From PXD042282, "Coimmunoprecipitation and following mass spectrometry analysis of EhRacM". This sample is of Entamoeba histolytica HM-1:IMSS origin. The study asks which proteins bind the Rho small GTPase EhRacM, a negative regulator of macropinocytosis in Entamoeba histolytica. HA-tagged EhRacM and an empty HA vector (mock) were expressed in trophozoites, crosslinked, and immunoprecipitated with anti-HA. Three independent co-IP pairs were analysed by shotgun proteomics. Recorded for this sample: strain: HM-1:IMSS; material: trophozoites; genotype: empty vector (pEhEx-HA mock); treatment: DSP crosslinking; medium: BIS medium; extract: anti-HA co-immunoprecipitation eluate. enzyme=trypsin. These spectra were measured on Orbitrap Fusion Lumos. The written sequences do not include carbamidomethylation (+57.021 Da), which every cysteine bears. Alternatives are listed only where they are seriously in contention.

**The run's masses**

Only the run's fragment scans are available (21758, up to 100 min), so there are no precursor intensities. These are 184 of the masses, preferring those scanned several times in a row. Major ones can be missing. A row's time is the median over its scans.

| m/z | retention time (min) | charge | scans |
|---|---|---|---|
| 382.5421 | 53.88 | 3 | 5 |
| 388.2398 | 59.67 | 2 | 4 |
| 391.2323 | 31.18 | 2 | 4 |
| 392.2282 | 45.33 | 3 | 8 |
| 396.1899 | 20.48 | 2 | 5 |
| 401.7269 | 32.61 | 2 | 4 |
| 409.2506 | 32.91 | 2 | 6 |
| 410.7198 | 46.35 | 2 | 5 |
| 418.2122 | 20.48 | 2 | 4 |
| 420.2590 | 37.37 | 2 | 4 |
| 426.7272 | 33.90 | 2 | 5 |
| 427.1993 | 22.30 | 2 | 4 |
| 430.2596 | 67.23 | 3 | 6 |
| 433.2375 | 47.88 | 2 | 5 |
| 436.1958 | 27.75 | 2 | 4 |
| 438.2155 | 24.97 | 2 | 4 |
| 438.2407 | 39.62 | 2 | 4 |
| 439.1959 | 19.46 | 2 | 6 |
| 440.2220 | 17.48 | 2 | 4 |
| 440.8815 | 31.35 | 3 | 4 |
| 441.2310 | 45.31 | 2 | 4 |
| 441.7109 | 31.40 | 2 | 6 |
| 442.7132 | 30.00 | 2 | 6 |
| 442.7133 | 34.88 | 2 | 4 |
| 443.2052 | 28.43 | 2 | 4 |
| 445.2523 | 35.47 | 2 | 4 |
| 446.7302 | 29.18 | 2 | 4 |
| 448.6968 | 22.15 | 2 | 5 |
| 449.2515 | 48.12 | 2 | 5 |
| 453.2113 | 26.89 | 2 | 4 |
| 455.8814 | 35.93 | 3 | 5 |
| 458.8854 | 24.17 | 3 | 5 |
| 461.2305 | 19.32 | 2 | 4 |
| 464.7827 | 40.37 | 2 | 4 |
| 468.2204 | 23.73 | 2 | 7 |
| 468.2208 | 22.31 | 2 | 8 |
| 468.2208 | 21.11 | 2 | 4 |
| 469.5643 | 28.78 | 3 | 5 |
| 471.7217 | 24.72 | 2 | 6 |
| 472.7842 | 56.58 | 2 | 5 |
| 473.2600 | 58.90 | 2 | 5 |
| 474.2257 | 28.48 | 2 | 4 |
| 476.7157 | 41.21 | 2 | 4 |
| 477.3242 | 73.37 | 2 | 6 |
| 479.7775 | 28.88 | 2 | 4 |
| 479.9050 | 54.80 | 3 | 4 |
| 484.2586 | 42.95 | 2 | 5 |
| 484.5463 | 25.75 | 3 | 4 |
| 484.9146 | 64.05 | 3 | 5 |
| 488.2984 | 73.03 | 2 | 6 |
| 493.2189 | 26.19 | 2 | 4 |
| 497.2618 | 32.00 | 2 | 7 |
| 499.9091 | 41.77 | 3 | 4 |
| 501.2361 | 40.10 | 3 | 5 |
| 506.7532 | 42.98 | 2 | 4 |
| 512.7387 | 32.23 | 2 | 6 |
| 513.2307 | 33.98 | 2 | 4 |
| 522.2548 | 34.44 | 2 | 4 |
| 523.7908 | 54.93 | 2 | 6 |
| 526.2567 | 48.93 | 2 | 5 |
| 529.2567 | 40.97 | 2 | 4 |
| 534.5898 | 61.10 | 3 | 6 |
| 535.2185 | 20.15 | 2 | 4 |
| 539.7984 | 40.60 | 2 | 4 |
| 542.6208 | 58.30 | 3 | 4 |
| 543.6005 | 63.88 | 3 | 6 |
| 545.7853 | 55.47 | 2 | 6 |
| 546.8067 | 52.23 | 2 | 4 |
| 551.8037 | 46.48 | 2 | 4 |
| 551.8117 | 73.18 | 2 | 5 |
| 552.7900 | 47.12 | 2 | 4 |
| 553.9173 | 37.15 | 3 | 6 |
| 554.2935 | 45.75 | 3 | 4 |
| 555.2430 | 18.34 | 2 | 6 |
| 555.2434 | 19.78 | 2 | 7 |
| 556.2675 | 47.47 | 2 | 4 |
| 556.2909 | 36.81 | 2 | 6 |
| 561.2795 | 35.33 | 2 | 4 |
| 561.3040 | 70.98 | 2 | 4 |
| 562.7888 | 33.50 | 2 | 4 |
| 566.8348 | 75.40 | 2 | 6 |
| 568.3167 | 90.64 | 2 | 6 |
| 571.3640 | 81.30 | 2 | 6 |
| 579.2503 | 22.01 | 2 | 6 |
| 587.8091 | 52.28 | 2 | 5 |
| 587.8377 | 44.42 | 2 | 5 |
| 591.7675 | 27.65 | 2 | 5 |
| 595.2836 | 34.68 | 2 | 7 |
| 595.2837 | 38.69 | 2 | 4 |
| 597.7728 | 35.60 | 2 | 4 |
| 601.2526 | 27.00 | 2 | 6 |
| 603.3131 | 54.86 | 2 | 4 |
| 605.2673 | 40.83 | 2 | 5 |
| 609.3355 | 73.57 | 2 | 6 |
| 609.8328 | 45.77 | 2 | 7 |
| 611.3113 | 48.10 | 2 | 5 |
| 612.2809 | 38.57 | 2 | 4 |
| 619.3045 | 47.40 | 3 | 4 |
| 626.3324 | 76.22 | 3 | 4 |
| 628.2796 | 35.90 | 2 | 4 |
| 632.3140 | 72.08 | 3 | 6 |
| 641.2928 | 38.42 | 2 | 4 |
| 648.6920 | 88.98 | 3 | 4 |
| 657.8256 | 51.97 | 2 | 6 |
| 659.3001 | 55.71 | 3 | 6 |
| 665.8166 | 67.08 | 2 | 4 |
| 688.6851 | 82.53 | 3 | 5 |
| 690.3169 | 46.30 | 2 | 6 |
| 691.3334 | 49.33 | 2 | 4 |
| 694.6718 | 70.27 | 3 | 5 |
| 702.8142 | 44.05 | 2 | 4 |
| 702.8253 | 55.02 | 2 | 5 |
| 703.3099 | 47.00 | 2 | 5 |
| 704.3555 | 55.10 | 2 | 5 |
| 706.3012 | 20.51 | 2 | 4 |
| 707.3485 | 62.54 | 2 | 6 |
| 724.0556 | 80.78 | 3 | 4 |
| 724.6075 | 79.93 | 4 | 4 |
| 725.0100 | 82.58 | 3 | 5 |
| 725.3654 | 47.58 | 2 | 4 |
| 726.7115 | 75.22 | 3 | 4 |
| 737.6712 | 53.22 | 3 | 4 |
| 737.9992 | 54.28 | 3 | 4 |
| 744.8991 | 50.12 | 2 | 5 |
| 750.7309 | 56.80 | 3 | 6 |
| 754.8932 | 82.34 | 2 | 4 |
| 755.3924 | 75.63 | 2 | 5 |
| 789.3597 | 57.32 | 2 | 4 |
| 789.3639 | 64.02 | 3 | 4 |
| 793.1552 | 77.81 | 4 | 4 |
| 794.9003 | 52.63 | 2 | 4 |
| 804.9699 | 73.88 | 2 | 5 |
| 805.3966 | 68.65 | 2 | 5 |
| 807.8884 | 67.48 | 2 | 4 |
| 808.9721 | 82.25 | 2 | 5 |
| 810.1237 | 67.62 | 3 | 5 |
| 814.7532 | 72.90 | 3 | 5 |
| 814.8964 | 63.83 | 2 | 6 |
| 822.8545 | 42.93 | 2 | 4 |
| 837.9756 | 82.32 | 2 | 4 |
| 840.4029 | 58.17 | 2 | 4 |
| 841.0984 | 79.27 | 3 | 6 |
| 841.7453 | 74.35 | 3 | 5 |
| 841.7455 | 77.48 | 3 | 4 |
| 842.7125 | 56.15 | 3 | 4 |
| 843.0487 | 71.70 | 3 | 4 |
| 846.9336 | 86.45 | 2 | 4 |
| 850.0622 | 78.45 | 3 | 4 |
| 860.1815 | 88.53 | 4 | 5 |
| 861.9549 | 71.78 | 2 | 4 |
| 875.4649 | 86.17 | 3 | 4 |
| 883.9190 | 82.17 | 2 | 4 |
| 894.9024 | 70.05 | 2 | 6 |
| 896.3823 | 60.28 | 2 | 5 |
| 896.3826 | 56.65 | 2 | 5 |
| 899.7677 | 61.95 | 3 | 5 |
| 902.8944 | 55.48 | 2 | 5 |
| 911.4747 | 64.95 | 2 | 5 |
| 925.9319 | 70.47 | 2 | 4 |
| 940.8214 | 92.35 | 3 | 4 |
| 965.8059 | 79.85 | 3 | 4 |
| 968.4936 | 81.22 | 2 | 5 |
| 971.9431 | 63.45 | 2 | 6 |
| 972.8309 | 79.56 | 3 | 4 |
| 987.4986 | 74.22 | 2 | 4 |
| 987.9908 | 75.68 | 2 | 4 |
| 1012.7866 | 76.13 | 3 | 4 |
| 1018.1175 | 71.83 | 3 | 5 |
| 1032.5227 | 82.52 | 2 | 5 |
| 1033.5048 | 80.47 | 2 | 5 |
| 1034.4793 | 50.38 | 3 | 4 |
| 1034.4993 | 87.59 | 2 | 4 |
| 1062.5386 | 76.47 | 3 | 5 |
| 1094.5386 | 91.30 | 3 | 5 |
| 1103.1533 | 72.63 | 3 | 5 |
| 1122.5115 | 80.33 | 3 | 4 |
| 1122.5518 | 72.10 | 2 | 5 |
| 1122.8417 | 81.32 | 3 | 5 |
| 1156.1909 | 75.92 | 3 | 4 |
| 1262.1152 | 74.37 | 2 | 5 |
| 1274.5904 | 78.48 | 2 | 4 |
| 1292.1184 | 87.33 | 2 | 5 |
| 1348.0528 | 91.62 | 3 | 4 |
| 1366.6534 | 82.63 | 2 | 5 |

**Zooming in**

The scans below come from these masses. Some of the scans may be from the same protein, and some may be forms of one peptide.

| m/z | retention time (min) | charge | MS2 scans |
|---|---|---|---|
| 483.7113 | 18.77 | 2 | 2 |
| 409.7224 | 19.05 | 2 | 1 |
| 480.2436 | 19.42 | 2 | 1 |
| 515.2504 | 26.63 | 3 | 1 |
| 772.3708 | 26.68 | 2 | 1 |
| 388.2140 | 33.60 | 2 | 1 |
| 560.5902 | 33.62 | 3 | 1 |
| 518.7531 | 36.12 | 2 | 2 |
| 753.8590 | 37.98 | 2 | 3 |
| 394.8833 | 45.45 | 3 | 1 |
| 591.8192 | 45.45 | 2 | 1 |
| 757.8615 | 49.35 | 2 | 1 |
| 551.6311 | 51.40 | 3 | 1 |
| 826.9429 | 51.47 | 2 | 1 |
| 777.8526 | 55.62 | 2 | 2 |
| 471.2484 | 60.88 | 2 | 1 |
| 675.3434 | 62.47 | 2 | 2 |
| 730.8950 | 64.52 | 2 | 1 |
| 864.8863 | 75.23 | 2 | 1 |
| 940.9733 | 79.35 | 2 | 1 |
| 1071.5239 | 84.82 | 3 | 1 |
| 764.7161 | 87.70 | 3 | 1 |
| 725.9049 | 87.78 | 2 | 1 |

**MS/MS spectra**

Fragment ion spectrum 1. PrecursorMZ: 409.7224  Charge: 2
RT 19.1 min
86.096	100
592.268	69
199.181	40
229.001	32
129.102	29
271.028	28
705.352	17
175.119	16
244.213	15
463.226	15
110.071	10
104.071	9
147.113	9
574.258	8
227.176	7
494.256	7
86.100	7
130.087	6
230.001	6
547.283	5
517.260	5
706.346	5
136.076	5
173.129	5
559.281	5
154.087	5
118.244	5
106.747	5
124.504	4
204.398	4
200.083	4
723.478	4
Candidates:
1. LIENSSR, probability 0.98
Peak annotations:
y1: 175.119
y4: 463.226
y5: 592.268
y6: 705.352
b2: 227.176
y5-H2O: 574.258
a2: 199.181
Imm-L/I: 86.096

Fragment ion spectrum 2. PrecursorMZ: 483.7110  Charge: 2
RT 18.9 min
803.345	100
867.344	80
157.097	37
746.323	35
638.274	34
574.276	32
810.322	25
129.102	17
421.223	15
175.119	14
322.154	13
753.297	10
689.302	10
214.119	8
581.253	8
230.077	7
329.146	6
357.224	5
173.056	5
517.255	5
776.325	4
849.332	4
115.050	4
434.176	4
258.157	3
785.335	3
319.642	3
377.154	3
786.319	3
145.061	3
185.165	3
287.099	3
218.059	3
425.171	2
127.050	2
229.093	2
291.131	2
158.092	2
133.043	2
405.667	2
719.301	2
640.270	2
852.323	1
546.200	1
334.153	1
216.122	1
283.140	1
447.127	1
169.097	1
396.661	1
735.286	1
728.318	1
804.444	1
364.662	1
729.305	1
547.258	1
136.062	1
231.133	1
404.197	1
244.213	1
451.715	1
Candidates:
1. VGGDGCVM[Oxidation]R, probability 0.99
Peak annotations:
y1: 175.119
y2: 322.154
y3: 421.223
y4: 581.253
y4^2: 291.131
y5: 638.274
y5^2: 319.642
y6: 753.297
y6^2: 377.154
y7: 810.322
y7^2: 405.667
y8: 867.344
y8^2: 434.176
b2: 157.097
b3: 214.119
b4: 329.146
b6: 546.200
y1-NH3: 158.092
y2-CH4SO: 258.157
y3-CH4SO: 357.224
y3-NH3: 404.197
y4-CH4SO: 517.255
y5-CH4SO: 574.276
y6-CH4SO: 689.302
y6-H2O: 735.286
y7-CH4SO: 746.323
y7-H2O^2: 396.661
y8-CH4SO: 803.345
y8-H2O: 849.332
y8-H2O^2: 425.171
a2: 129.102
parent-CH4SO^2: 451.715
int. GG: 115.050
int. GD-CO: 145.061
int. GD: 173.056
int. GC: 218.059
int. GGD: 230.077
int. GGDG: 287.099
Imm-C(cam): 133.043

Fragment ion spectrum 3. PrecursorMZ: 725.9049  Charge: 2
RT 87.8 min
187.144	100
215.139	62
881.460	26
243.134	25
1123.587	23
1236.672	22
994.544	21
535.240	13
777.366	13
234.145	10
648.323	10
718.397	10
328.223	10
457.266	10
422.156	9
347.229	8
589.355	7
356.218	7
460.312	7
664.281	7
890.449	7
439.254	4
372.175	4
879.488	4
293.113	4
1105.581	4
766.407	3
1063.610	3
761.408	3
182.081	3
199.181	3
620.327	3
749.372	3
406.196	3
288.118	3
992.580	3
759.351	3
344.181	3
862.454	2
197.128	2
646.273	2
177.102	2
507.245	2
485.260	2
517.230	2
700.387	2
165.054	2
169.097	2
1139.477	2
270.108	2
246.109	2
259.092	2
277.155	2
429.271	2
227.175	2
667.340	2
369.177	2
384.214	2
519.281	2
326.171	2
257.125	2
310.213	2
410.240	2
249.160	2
Candidates:
1. TIIEIYEELISK, probability 0.99
Peak annotations:
y2: 234.145
y3: 347.229
y4: 460.312
y5: 589.355
y6: 718.397
y7: 881.460
y8: 994.544
y9: 1123.587
y10: 1236.672
b2: 215.139
b3: 328.223
b4: 457.266
b7: 862.454
y6-H2O: 700.387
y9-H2O: 1105.581
b2-H2O: 197.128
b3-H2O: 310.213
b4-H2O: 439.254
a2: 187.144
a4: 429.271
int. II-CO: 199.181
int. II: 227.175
int. IE: 243.134
int. IY-CO: 249.160
int. EE: 259.092
int. IY: 277.155
int. YE: 293.113
int. IIE: 356.218
int. EEL: 372.175
int. EIY: 406.196
int. YEE: 422.156
int. EELI: 485.260
int. IEIY: 519.281
int. EIYE: 535.240

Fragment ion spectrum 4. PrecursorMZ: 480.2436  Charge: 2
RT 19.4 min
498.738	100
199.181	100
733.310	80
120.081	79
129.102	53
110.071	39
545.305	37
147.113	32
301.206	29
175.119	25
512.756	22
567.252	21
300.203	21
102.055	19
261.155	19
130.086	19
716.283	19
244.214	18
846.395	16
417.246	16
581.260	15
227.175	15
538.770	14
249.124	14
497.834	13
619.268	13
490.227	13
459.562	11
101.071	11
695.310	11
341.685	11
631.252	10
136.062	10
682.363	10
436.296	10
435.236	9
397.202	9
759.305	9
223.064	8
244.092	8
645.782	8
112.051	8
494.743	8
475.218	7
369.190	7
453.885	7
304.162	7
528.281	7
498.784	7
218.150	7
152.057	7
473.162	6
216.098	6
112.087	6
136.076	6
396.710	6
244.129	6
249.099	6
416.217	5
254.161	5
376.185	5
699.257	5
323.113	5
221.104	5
Candidates:
1. LINENDNK, probability 0.99
Peak annotations:
y1: 147.113
y2: 261.155
y3: 376.185
y4: 490.227
y5: 619.268
y6: 733.310
y7: 846.395
b2: 227.175
y1-H2O: 129.102
y1-NH3: 130.086
y2-NH3: 244.129
y6-NH3: 716.283
a2: 199.181
int. NEND: 473.162
Imm-E: 102.055
Further peaks fit a co-eluting peptide: RPDM[Oxidation]DQHQLER, 3+, precursor 480.89. Ions: y1 175.119, b2 254.161, y2 304.162, b3 369.190, y3 417.246, y4 545.305, b5 631.252, y5 682.363, b6 759.305

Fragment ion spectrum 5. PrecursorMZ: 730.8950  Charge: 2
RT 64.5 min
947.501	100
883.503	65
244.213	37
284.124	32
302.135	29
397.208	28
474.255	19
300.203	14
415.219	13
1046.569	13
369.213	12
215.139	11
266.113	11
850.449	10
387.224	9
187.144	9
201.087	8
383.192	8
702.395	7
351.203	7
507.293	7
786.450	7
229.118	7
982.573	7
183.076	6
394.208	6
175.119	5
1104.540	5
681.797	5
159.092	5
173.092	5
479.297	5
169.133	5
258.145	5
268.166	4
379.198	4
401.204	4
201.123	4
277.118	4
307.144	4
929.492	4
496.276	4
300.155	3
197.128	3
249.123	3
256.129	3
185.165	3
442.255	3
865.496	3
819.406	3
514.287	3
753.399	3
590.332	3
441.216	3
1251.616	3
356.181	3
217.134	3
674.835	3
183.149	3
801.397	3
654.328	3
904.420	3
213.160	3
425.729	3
Candidates:
1. EATIVPPAQIM[Oxidation]FK, probability 0.99
Peak annotations:
y3: 441.216
y6: 753.399
y7: 850.449
y7^2: 425.729
y8: 947.501
y8^2: 474.255
y9: 1046.569
b2: 201.087
b3: 302.135
b4: 415.219
b5: 514.287
y7-CH4SO: 786.450
y8-CH4SO: 883.503
y8-CH4SO^2: 442.255
y9-CH4SO: 982.573
b2-H2O: 183.076
b3-H2O: 284.124
b4-H2O: 397.208
b5-H2O: 496.276
a2: 173.092
a4: 387.224
int. VP-CO: 169.133
int. IV-CO: 185.165
int. TI-CO: 187.144
int. VP: 197.128
int. IV: 213.160
int. TI: 215.139
int. PPAQ: 394.208
int. PPAQI: 507.293
int. PPAQIM[Oxidation]: 654.328

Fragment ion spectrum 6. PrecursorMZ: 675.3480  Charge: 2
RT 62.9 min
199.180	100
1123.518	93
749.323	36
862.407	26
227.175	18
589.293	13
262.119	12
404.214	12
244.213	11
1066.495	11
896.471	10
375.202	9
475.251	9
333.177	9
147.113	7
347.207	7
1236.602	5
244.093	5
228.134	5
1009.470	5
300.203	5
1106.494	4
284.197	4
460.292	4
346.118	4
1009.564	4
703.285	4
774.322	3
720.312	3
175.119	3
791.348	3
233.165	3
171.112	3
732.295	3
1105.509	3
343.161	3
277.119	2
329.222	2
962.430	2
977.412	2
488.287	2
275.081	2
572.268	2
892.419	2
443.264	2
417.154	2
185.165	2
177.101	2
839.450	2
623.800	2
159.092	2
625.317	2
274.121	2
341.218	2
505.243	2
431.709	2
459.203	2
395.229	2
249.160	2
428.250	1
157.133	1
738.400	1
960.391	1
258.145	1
Candidates:
1. LIGGFLCNAAGEK, probability 0.99
Peak annotations:
y1: 147.113
y3: 333.177
y4: 404.214
y5: 475.251
y6: 589.293
y7: 749.323
y8: 862.407
y8^2: 431.709
y9: 1009.470
y9^2: 505.243
y10: 1066.495
y11: 1123.518
y12: 1236.602
b2: 227.175
b3: 284.197
b4: 341.218
b5: 488.287
y2-H2O: 258.145
y6-NH3: 572.268
y7-NH3: 732.295
y11-H2O: 1105.509
y11-NH3: 1106.494
a2: 199.180
a5: 460.292
int. IG: 171.112
int. IGG: 228.134
int. GGF: 262.119
int. LC: 274.121
int. CN: 275.081
int. CNA: 346.118
int. IGGF: 375.202
int. CNAA: 417.154
int. LCNA: 459.203

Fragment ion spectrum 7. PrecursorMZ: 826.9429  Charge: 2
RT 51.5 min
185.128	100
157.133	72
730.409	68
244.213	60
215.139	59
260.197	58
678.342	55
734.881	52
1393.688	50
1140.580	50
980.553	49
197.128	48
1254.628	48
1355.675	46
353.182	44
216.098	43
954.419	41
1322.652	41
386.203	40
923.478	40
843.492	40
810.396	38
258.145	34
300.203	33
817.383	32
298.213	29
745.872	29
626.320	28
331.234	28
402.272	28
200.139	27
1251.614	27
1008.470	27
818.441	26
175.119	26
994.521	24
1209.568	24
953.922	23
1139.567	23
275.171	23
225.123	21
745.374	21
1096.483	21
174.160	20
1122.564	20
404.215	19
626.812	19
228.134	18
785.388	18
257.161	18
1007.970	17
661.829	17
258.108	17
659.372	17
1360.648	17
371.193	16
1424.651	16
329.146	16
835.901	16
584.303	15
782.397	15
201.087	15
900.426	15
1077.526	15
Candidates:
1. ALLTNCHIAQEAAIK, probability 0.99
Peak annotations:
y2: 260.197
y3: 331.234
y4: 402.272
y6: 659.372
y7: 730.409
y8: 843.492
y9: 980.553
y10: 1140.580
y11: 1254.628
y12: 1355.675
y12^2: 678.342
y13^2: 734.881
b2: 185.128
b3: 298.213
b7: 810.396
b8: 923.478
b9: 994.521
b10: 1122.564
b11: 1251.614
b12: 1322.652
b12^2: 661.829
b13: 1393.688
b14-NH3^2: 745.374
a2: 157.133
a7: 782.397
int. LT-H2O: 197.128
int. EA: 201.087
int. LT: 215.139
int. TN: 216.098
int. QE: 258.108
int. AQE: 329.146
b14-NH3^2+i: 745.872

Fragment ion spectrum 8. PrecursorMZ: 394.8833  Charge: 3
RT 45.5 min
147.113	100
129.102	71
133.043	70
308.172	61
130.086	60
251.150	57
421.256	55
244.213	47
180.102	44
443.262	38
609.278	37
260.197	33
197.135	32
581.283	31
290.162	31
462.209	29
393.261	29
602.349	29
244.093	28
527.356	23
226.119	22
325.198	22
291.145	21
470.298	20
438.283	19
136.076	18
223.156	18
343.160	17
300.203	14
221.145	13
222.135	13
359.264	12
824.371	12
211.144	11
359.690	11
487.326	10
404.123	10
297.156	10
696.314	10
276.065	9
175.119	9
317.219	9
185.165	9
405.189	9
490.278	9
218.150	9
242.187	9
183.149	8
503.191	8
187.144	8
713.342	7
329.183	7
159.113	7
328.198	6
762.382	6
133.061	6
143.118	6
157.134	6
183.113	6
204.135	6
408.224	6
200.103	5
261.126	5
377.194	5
Candidates:
1. HLGICDQVIK, probability 0.99
Peak annotations:
y1: 147.113
y2: 260.197
y3: 359.264
y4: 487.326
y5: 602.349
y6: 762.382
b2: 251.150
b3: 308.172
b4: 421.256
b5: 581.283
b5^2: 291.145
b6: 696.314
b7: 824.371
y1-H2O: 129.102
y1-NH3: 130.086
y2-H2O: 242.187
y4-NH3: 470.298
b3-H2O: 290.162
a2: 223.156
a4: 393.261
int. DQ: 244.093
int. CD: 276.065
int. DQV: 343.160
int. CDQ: 404.123
int. CDQV: 503.191
Imm-C(cam): 133.043

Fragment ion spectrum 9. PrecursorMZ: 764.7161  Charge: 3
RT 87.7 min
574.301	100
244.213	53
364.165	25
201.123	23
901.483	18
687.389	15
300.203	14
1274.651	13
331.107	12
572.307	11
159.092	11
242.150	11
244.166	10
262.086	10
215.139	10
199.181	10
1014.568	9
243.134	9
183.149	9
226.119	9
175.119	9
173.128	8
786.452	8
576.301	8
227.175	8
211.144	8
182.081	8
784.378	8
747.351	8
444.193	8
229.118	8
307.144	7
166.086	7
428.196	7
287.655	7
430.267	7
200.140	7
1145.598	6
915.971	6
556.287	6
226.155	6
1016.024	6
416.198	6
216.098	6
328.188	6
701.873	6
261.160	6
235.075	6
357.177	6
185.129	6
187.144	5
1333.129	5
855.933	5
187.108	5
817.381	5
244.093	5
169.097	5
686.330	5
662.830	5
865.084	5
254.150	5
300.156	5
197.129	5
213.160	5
Candidates:
1. GGM[Oxidation]SIEEGLKEMLDVIPLGCK, probability 0.99
Peak annotations:
y2: 307.144
y3: 364.165
y5: 574.301
y5^2: 287.655
y6: 687.389
y7: 786.452
y8: 901.483
y9: 1014.568
y10: 1145.598
y11: 1274.651
y12^2: 701.873
y16^2: 915.971
y18^2: 1016.024
b3: 262.086
b4-H2O: 331.107
b5-H2O: 444.193
int. EGL: 300.156
int. LDV: 328.188
int. PLGC: 428.196

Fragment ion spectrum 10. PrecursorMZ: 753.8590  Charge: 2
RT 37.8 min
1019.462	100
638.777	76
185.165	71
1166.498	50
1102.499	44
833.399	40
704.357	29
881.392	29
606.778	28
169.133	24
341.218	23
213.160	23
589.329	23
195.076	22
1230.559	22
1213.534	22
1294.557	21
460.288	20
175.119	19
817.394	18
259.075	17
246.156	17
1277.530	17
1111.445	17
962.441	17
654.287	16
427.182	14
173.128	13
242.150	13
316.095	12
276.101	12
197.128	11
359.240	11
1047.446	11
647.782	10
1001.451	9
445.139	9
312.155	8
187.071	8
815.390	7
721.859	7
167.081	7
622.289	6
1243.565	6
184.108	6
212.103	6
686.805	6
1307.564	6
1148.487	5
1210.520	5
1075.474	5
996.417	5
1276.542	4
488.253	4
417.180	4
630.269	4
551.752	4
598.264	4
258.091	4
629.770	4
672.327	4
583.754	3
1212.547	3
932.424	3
Candidates:
1. VIQM[Oxidation]GEEDETLAR, probability 0.99
Peak annotations:
y1: 175.119
y2: 246.156
y3: 359.240
y4: 460.288
y5: 589.329
y6: 704.357
y7: 833.399
y8: 962.441
y9: 1019.462
y10: 1166.498
y10^2: 583.754
y11: 1294.557
y11^2: 647.782
b2: 213.160
b3: 341.218
b4: 488.253
b10: 1148.487
y7-H2O: 815.390
y9-H2O: 1001.451
y10-CH4SO: 1102.499
y10-CH4SO^2: 551.752
y11-CH4SO: 1230.559
y11-H2O: 1276.542
y11-NH3: 1277.530
y11-H2O^2: 638.777
a2: 185.165
parent-CH4SO^2: 721.859
int. GE: 187.071
int. IQ: 242.150
int. QM[Oxidation]: 276.101

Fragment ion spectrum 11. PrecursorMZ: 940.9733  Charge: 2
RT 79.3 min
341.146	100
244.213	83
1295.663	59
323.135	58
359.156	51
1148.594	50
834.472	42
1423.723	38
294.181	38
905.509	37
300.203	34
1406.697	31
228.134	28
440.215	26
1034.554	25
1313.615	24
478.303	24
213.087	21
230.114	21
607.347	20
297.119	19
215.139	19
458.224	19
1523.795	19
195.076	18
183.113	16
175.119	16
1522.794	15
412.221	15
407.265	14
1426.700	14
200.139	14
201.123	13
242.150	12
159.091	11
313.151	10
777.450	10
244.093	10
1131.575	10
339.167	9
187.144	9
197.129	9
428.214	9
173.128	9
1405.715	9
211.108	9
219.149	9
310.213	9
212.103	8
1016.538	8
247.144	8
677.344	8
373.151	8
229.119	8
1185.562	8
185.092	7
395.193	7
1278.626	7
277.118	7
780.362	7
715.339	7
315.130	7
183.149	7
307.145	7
Candidates:
1. ETQVQFNEAGGIEALFK, probability 0.99
Peak annotations:
y2: 294.181
y3: 407.265
y4: 478.303
y5: 607.347
y7: 777.450
y8: 834.472
y9: 905.509
y10: 1034.554
y11: 1148.594
y12: 1295.663
y13: 1423.723
y14: 1522.794
b3: 359.156
b4: 458.224
y10-H2O: 1016.538
y11-NH3: 1131.575
y12-NH3: 1278.626
y13-H2O: 1405.715
y13-NH3: 1406.697
b2-H2O: 213.087
b3-H2O: 341.146
b4-H2O: 440.215
b6-H2O: 715.339
int. QV-CO: 200.139
int. TQ-H2O: 212.103
int. QV: 228.134
int. TQ: 230.114
int. NE: 244.093
int. NEA-H2O: 297.119
int. NEA: 315.130
y14+i: 1523.795

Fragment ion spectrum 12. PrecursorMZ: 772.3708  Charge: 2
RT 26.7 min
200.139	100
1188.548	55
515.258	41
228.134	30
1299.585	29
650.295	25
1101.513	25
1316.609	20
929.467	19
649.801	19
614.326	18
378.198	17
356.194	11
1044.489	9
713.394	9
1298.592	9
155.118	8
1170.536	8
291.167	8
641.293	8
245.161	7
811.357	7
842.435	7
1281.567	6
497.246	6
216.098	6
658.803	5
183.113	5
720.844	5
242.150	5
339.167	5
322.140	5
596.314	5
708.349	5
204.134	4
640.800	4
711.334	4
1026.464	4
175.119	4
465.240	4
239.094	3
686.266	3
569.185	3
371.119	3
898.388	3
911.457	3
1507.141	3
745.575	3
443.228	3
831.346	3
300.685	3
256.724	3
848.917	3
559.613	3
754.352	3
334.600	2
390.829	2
Candidates:
1. NIQSGDSEVVHSSGK, probability 0.99
Peak annotations:
y2: 204.134
y3: 291.167
y4: 378.198
y5: 515.258
y6: 614.326
y7: 713.394
y8: 842.435
y9: 929.467
y9^2: 465.240
y10: 1044.489
y11: 1101.513
y12: 1188.548
y13: 1316.609
y13^2: 658.803
b2: 228.134
b3: 356.194
b4: 443.228
b8: 831.346
y5-H2O: 497.246
y6-H2O: 596.314
y9-H2O: 911.457
y12-H2O: 1170.536
y13-H2O: 1298.592
y13-NH3: 1299.585
y13-H2O^2: 649.801
y13-NH3^2: 650.295
b3-NH3: 339.167
a2: 200.139
int. QS: 216.098
int. IQ: 242.150

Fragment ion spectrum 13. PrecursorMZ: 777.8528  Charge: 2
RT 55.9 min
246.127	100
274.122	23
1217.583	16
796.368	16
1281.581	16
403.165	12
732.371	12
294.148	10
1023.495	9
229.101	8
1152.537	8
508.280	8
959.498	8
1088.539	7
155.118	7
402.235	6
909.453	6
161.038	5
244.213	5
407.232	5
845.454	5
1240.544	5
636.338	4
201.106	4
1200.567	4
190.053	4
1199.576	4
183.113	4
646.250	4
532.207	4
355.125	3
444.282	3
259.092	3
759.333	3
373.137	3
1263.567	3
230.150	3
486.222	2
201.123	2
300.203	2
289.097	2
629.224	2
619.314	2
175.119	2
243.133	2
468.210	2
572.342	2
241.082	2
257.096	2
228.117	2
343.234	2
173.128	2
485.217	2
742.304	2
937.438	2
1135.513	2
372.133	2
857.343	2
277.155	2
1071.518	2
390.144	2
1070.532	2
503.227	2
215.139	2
Candidates:
1. CIEENICQTLM[Oxidation]K, probability 0.99
Peak annotations:
y2: 294.148
y3: 407.232
y4: 508.280
y5: 636.338
y6: 796.368
y7: 909.453
y8: 1023.495
y9: 1152.537
y10: 1281.581
b2: 274.122
b3: 403.165
b4: 532.207
b5: 646.250
b6: 759.333
y2-CH4SO: 230.150
y3-CH4SO: 343.234
y4-CH4SO: 444.282
y5-CH4SO: 572.342
y5-NH3: 619.314
y6-CH4SO: 732.371
y7-CH4SO: 845.454
y8-CH4SO: 959.498
y9-CH4SO: 1088.539
y9-NH3: 1135.513
y10-CH4SO: 1217.583
y10-H2O: 1263.567
b5-NH3: 629.224
b6-NH3: 742.304
a2: 246.127
int. TL: 215.139
int. EE-H2O: 241.082
int. IE: 243.133
int. EE: 259.092
int. CQ: 289.097
int. EEN-H2O: 355.125
int. CQT-H2O: 372.133
int. EEN: 373.137
int. CQT: 390.144
int. IEEN: 486.222
int. ICQT: 503.227

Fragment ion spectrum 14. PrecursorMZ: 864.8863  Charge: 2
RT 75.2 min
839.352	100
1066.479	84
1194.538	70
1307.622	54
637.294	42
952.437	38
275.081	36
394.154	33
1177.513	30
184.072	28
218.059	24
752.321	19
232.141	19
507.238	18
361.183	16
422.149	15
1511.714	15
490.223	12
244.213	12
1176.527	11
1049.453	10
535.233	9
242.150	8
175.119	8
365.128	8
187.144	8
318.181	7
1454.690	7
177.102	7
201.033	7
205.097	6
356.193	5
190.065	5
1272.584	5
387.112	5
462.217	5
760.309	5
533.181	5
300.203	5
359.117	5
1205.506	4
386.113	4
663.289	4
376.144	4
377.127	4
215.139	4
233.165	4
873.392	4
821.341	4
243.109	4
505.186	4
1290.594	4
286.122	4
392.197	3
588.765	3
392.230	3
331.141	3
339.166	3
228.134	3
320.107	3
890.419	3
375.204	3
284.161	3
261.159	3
Candidates:
1. GCGFLQNISDFEEGR, probability 0.99
Peak annotations:
y1: 175.119
y2: 232.141
y3: 361.183
y4: 490.223
y5: 637.294
y6: 752.321
y7: 839.352
y8: 952.437
y9: 1066.479
y10: 1194.538
y11: 1307.622
y12: 1454.690
y13: 1511.714
b2: 218.059
b3: 275.081
b4: 422.149
b5: 535.233
b6: 663.289
b8: 890.419
y7-H2O: 821.341
y9-NH3: 1049.453
y10-H2O: 1176.527
y10-NH3: 1177.513
y10-H2O^2: 588.765
y11-NH3: 1290.594
b7-NH3: 760.309
b8-NH3: 873.392
a2: 190.065
a4: 394.154
a5: 507.238
int. GF-CO: 177.102
int. GF: 205.097
int. NI: 228.134
int. FL-CO: 233.165
int. LQ: 242.150
int. QN: 243.109
int. FL: 261.159
int. GFL: 318.181
int. LQN: 356.193
int. CGF: 365.128

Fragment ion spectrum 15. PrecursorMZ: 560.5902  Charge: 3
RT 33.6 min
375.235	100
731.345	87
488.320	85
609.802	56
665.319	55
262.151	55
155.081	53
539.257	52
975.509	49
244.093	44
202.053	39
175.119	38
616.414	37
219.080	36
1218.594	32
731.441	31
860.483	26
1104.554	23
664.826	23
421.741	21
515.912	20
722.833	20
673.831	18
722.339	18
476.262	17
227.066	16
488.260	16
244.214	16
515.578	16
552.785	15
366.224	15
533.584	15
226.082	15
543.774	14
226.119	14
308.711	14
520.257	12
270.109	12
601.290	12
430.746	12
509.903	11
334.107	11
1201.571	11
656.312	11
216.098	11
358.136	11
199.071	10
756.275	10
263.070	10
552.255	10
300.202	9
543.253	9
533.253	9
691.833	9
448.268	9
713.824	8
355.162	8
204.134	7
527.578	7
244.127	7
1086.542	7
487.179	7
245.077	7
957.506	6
Candidates:
1. AM[Oxidation]DQNEDEDKIISR, probability 0.99
Peak annotations:
y1: 175.119
y2: 262.151
y3: 375.235
y4: 488.320
y5: 616.414
y5^2: 308.711
y6: 731.441
y6^2: 366.224
y7: 860.483
y7^2: 430.746
y8: 975.509
y8^2: 488.260
y9: 1104.554
y9^2: 552.785
y10: 1218.594
y10^2: 609.802
y11^2: 673.831
y12^2: 731.345
b2: 219.080
b3: 334.107
y7-H2O^2: 421.741
y8-H2O: 957.506
y9-H2O: 1086.542
y9-H2O^2: 543.774
y10-NH3: 1201.571
y10-NH3^2: 601.290
y11-H2O^2: 664.826
y11-NH3^2: 665.319
y12-H2O^2: 722.339
y12-NH3^2: 722.833
b2-CH4SO: 155.081
b3-CH4SO: 270.109
b7-CH4SO: 756.275
parent-CH4SO^3: 539.257
int. DQ-CO: 216.098
int. ED-H2O: 227.066
int. DQ: 244.093
int. DK: 244.127
int. ED: 245.077
int. M[Oxidation]D: 263.070
int. DQN: 358.136
int. DQNE: 487.179

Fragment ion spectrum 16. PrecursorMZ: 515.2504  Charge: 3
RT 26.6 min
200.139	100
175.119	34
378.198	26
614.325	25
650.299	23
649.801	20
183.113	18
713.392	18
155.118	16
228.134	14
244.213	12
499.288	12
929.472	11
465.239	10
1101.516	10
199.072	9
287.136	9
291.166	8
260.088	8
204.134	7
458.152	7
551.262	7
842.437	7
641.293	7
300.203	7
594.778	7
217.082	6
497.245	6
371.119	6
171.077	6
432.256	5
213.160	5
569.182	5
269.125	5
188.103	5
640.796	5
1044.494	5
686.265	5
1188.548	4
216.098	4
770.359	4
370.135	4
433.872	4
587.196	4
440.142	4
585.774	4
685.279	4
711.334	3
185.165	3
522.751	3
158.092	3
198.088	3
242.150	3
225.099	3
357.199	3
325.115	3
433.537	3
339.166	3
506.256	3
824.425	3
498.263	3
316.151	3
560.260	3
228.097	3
The same neutral mass as scan 12, in a different charge state and at about the same time. Recurring here: that scan's y6, y7, y8, y9, y9^2, y10, y11 and y12.
Candidates:
1. NIQSGDSEVVHSSGK, probability 0.99
Peak annotations:
y2: 204.134
y3: 291.166
y4: 378.198
y6: 614.325
y7: 713.392
y7^2: 357.199
y8: 842.437
y9: 929.472
y9^2: 465.239
y10: 1044.494
y10^2: 522.751
y11: 1101.516
y11^2: 551.262
y12: 1188.548
y12^2: 594.778
b2: 228.134
y5-H2O: 497.245
y8-H2O: 824.425
y12-H2O^2: 585.774
y13-H2O^2: 649.801
y13-NH3^2: 650.299
b3-NH3: 339.166
b7-NH3: 685.279
a2: 200.139
int. QS-CO: 188.103
int. QS-H2O: 198.088
int. SE-H2O: 199.072
int. QS: 216.098
int. SE: 217.082
int. HS: 225.099
int. IQ: 242.150
int. SGD: 260.088
int. SEV: 316.151

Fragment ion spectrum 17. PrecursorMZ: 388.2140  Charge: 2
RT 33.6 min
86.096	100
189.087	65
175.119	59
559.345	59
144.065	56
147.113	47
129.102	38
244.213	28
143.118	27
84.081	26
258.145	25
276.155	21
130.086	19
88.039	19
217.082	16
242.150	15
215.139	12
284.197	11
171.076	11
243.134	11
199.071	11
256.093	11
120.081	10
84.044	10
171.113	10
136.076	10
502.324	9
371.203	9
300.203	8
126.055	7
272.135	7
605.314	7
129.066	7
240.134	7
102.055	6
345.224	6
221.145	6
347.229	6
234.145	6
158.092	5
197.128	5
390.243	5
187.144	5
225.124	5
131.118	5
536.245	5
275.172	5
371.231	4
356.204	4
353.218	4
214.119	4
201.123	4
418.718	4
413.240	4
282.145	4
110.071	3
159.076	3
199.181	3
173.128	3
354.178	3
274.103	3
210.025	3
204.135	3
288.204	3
Candidates:
1. DTGILEK, probability 0.30
2. anything else, probability 0.70
Peak annotations:
y1: 147.113
y2: 276.155
y4: 502.324
y5: 559.345
b2: 217.082
b3: 274.103
y1-H2O: 129.102
y1-NH3: 130.086
y2-H2O: 258.145
y3-H2O: 371.231
b2-H2O: 199.071
b3-H2O: 256.093
a1: 88.039
a2: 189.087
int. GI-CO: 143.118
int. TG: 159.076
int. GI: 171.113
int. LE-CO: 215.139
int. LE-H2O: 225.124
int. LE: 243.134
int. GIL: 284.197
int. GILE: 413.240
Imm-E-H2O: 84.044
Imm-K-NH3: 84.081
Imm-L/I: 86.096
Imm-E: 102.055

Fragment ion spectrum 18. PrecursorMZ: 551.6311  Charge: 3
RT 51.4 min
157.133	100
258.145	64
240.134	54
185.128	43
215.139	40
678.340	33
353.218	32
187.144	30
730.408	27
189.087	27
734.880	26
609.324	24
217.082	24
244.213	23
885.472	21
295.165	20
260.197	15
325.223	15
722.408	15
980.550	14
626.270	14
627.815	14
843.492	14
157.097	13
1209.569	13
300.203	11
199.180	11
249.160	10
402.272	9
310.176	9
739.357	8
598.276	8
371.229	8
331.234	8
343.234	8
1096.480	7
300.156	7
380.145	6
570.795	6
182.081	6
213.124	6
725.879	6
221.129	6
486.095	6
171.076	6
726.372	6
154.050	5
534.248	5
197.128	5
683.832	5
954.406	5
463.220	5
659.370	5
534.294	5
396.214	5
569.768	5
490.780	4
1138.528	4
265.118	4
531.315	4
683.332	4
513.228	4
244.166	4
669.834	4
The same neutral mass as scan 7, in a different charge state and at about the same time. Recurring here: scan 7's y3, y4, y6, y7, y8, y9, y12^2 and y13^2.
Candidates:
1. ALLTNCHIAQEAAIK, probability 0.99
Peak annotations:
y2: 260.197
y3: 331.234
y4: 402.272
y5: 531.315
y6: 659.370
y7: 730.408
y8: 843.492
y9: 980.550
y9^2: 490.780
y10^2: 570.795
y11^2: 627.815
y12^2: 678.340
y13^2: 734.880
b2: 185.128
y13-H2O^2: 725.879
y13-NH3^2: 726.372
a2: 157.133
Further peaks fit a co-eluting peptide: SEYIGEIYK, 2+, precursor 551.28. Ions: b2 217.082, y2 310.176, b3 380.145, y5 609.324, y6 722.408, y7 885.472

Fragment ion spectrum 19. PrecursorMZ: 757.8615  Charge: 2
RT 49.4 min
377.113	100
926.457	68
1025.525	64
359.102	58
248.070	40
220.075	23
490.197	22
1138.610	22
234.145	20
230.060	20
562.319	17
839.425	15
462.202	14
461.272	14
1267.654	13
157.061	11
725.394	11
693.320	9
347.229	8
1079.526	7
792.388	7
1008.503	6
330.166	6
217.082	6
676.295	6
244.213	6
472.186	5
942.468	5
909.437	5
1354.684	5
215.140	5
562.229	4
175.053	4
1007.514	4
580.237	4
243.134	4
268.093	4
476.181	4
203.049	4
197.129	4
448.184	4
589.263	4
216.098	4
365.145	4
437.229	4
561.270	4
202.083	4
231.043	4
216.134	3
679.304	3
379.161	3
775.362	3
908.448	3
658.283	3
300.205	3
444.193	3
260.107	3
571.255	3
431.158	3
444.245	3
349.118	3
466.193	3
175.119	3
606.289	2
Candidates:
1. CSEIVSNYTNISK, probability 0.99
Peak annotations:
y2: 234.145
y3: 347.229
y4: 461.272
y5: 562.319
y7: 839.425
y8: 926.457
y9: 1025.525
y10: 1138.610
y11: 1267.654
y12: 1354.684
b2: 248.070
b3: 377.113
b4: 490.197
b5: 589.263
b6: 676.295
y2-H2O: 216.134
y4-NH3: 444.245
y8-H2O: 908.448
y8-NH3: 909.437
y9-H2O: 1007.514
y9-NH3: 1008.503
b2-H2O: 230.060
b3-H2O: 359.102
b4-H2O: 472.186
b5-H2O: 571.255
b6-H2O: 658.283
a2: 220.075
a3: 349.118
a4: 462.202
a5: 561.270
int. SN: 202.083
int. EI-CO: 215.140
int. TN: 216.098
int. SE: 217.082
int. EI: 243.134
int. SEI: 330.166
int. SNY: 365.145
int. NYT: 379.161
int. SNYT: 466.193

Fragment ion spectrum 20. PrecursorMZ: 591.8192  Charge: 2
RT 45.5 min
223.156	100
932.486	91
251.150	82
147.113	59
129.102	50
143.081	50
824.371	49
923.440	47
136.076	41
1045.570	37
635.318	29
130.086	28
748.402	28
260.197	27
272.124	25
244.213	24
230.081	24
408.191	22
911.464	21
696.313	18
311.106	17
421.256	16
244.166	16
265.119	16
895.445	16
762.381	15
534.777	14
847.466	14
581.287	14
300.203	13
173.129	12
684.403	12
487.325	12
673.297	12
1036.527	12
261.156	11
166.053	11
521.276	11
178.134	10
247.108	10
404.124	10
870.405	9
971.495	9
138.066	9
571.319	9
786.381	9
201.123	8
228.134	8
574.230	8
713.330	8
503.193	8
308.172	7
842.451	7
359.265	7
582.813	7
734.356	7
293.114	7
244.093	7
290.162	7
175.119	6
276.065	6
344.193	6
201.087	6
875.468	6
The same neutral mass as scan 8, in a different charge state and at about the same time. Shared peaks include that scan's b5, b6, b7, y1, y2, y3, y4 and y6.
Candidates:
1. HLGICDQVIK, probability 0.99
Peak annotations:
y1: 147.113
y2: 260.197
y3: 359.265
y4: 487.325
y6: 762.381
y7: 875.468
y8: 932.486
y9: 1045.570
b2: 251.150
b3: 308.172
b4: 421.256
b5: 581.287
b6: 696.313
b7: 824.371
b8: 923.440
b9: 1036.527
y1-H2O: 129.102
y1-NH3: 130.086
b3-H2O: 290.162
a2: 223.156
a8: 895.445
parent-H2O^2: 582.813
int. QV: 228.134
int. DQ: 244.093
int. CD: 276.065
int. CDQ: 404.124
int. CDQV: 503.193
Further peaks fit a co-eluting peptide: AAEYLNIM[Oxidation]NK, 2+, precursor 591.79. Ions: b2 143.081, y2 261.156, b3 272.124, y3 408.191, y4 521.276, y5 635.318, y6 748.402, y7 911.464

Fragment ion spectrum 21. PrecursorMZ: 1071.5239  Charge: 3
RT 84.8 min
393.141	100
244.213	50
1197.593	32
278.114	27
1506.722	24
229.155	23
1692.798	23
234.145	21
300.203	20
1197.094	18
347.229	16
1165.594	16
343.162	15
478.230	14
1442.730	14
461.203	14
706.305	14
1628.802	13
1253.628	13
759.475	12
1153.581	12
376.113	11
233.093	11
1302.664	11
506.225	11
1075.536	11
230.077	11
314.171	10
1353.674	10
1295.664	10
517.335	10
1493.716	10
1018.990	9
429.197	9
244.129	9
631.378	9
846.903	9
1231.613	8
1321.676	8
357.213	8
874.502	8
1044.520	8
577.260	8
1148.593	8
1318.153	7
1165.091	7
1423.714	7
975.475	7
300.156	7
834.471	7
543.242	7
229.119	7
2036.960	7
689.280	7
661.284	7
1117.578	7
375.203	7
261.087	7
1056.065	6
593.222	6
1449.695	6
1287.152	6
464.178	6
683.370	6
Candidates:
1. YNDIAEISGVLSGSIWGM[Oxidation]ANNEDKNGLISK selected as M+1, probability 0.99
Peak annotations:
y2: 234.145
y3: 347.229
y5: 517.335
y6: 631.378
y7: 759.475
y8: 874.502
y10: 1117.578
y12: 1302.664
y13: 1449.695
y14: 1506.722
y15: 1692.798
y15^2: 846.903
y18^2: 975.475
y19: 2036.960
y19^2: 1018.990
y20^2: 1075.536
y22^2: 1153.581
y23^2: 1197.094
y24^2: 1253.628
y25^2: 1318.153
y26^2: 1353.674
b2: 278.114
b3: 393.141
b4: 506.225
b5: 577.260
b6: 706.305
y14-CH4SO: 1442.730
y15-CH4SO: 1628.802
y23-CH4SO^2: 1165.091
y26-CH4SO^2: 1321.676
b2-NH3: 261.087
b3-NH3: 376.113
b6-NH3: 689.280
a4: 478.230
int. DI: 229.119
int. ND: 230.077
int. DK: 244.129
int. DIA: 300.156
int. IAE: 314.171
int. NDI: 343.162
int. ISGV: 357.213
int. DIAE: 429.197
y23-CH4SO^2+i: 1165.594
y23^2+i: 1197.593

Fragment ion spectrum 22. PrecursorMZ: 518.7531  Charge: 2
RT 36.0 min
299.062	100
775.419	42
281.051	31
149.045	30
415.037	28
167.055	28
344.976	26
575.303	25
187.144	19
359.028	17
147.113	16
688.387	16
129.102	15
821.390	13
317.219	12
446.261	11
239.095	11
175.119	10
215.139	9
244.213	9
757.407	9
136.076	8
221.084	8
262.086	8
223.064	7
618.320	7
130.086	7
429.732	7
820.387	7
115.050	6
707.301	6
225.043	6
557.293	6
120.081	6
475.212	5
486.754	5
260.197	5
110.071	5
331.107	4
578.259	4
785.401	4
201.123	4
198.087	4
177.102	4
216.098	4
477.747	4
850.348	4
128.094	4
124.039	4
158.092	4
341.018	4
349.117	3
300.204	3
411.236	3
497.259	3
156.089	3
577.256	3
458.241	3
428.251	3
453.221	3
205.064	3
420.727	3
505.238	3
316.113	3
Candidates:
1. GGM[Oxidation]SIEEGLK, probability 0.99
Peak annotations:
y1: 147.113
y2: 260.197
y3: 317.219
y4: 446.261
y5: 575.303
y6: 688.387
y7: 775.419
b2: 115.050
b3: 262.086
b4: 349.117
y1-H2O: 129.102
y1-NH3: 130.086
y4-H2O: 428.251
y5-H2O: 557.293
y7-H2O: 757.407
y8-NH3^2: 453.221
b3-CH4SO: 198.087
b4-H2O: 331.107
parent-CH4SO^2: 486.754
int. EEG: 316.113

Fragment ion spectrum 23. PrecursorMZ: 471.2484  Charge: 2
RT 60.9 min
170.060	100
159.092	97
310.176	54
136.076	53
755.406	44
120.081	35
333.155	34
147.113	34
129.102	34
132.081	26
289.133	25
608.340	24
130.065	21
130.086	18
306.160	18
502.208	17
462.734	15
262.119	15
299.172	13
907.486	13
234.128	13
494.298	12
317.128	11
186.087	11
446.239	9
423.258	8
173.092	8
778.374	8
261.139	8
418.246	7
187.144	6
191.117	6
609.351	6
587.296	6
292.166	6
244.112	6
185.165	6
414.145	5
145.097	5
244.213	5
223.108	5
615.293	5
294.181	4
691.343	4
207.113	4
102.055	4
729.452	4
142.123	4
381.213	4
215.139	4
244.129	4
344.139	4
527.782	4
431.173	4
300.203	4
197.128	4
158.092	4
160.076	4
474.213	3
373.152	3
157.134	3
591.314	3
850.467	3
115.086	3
Candidates:
1. WFNAIYK, probability 0.99
Peak annotations:
y1: 147.113
y2: 310.176
y3: 423.258
y4: 494.298
y5: 608.340
y6: 755.406
y1-H2O: 129.102
y1-NH3: 130.086
y2-H2O: 292.166
y5-NH3: 591.314
b3-NH3: 431.173
b4-NH3: 502.208
b5-NH3: 615.293
a2: 306.160
parent-NH3^2: 462.734
int. NA-CO: 158.092
int. NA: 186.087
int. FN: 262.119
int. NAI: 299.172
int. FNA: 333.155
int. FNAI: 446.239
Imm-F: 120.081
Imm-Y: 136.076
Imm-W: 159.092

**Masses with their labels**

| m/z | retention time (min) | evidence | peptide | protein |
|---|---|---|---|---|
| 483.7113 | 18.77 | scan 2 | VGGDGCVM[Oxidation]R | Actin-related protein 2/3 complex subunit 5 (B1N2Q5) |
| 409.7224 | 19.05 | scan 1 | LIENSSR | Uncharacterized protein (C4LU42) |
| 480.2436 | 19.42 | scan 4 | LINENDNK | Uncharacterized protein (C4LU42) |
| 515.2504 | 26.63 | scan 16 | NIQSGDSEVVHSSGK | Uncharacterized protein (C4LU42) |
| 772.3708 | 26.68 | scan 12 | NIQSGDSEVVHSSGK | Uncharacterized protein (C4LU42) |
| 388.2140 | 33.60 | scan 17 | DTGILEK (only a guess) | Actin-related protein 2/3 complex subunit 5 (B1N2Q5), if the peptide is right |
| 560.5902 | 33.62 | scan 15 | AM[Oxidation]DQNEDEDKIISR | Uncharacterized protein (C4LU42) |
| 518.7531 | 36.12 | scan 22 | GGM[Oxidation]SIEEGLK | Actin-related protein 2/3 complex subunit 5 (B1N2Q5) |
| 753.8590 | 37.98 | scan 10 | VIQM[Oxidation]GEEDETLAR | Uncharacterized protein (C4LU42) |
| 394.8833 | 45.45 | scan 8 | HLGICDQVIK | Actin-related protein 2/3 complex subunit 5 (B1N2Q5) |
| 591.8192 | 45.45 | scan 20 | HLGICDQVIK | Actin-related protein 2/3 complex subunit 5 (B1N2Q5) |
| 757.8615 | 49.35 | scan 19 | CSEIVSNYTNISK | Uncharacterized protein (C4LU42) |
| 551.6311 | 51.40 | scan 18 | ALLTNCHIAQEAAIK | Uncharacterized protein (C4LU42) |
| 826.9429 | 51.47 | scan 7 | ALLTNCHIAQEAAIK | Uncharacterized protein (C4LU42) |
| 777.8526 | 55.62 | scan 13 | CIEENICQTLM[Oxidation]K | Uncharacterized protein (C4LU42) |
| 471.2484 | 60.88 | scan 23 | WFNAIYK | Actin-related protein 2/3 complex subunit 5 (B1N2Q5) |
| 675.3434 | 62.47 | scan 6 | LIGGFLCNAAGEK | Uncharacterized protein (C4LU42) |
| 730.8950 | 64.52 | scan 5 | EATIVPPAQIM[Oxidation]FK | Actin-related protein 2/3 complex subunit 5 (B1N2Q5) |
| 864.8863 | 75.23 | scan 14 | GCGFLQNISDFEEGR | Uncharacterized protein (C4LU42) |
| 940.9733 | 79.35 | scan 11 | ETQVQFNEAGGIEALFK | Uncharacterized protein (C4LU42) |
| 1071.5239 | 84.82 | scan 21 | YNDIAEISGVLSGSIWGM[Oxidation]ANNEDKNGLISK selected as M+1 | Uncharacterized protein (C4LU42) |
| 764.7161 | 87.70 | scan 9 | GGM[Oxidation]SIEEGLKEMLDVIPLGCK | Actin-related protein 2/3 complex subunit 5 (B1N2Q5) |
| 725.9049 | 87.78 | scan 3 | TIIEIYEELISK | Uncharacterized protein (C4LU42) |

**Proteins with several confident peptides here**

- Scans 1, 3, 4, 6, 7, 10, 11, 12, 13, 14, 15, 16, 18, 19 and 21: 13 peptides of Uncharacterized protein (EHI_068510, C4LU42). These scans cover residues 9-28, 42-68, 72-86, 100-129, 179-221, 254-260, 298-310 and 346-374 of its 744 residues.
- Scans 2, 5, 8, 9, 20, 22 and 23: 6 peptides of Actin-related protein 2/3 complex subunit 5 (EHI_103440, B1N2Q5). These scans cover residues 17-47 and 100-128 of its 136 residues. Scan 17 may belong here too.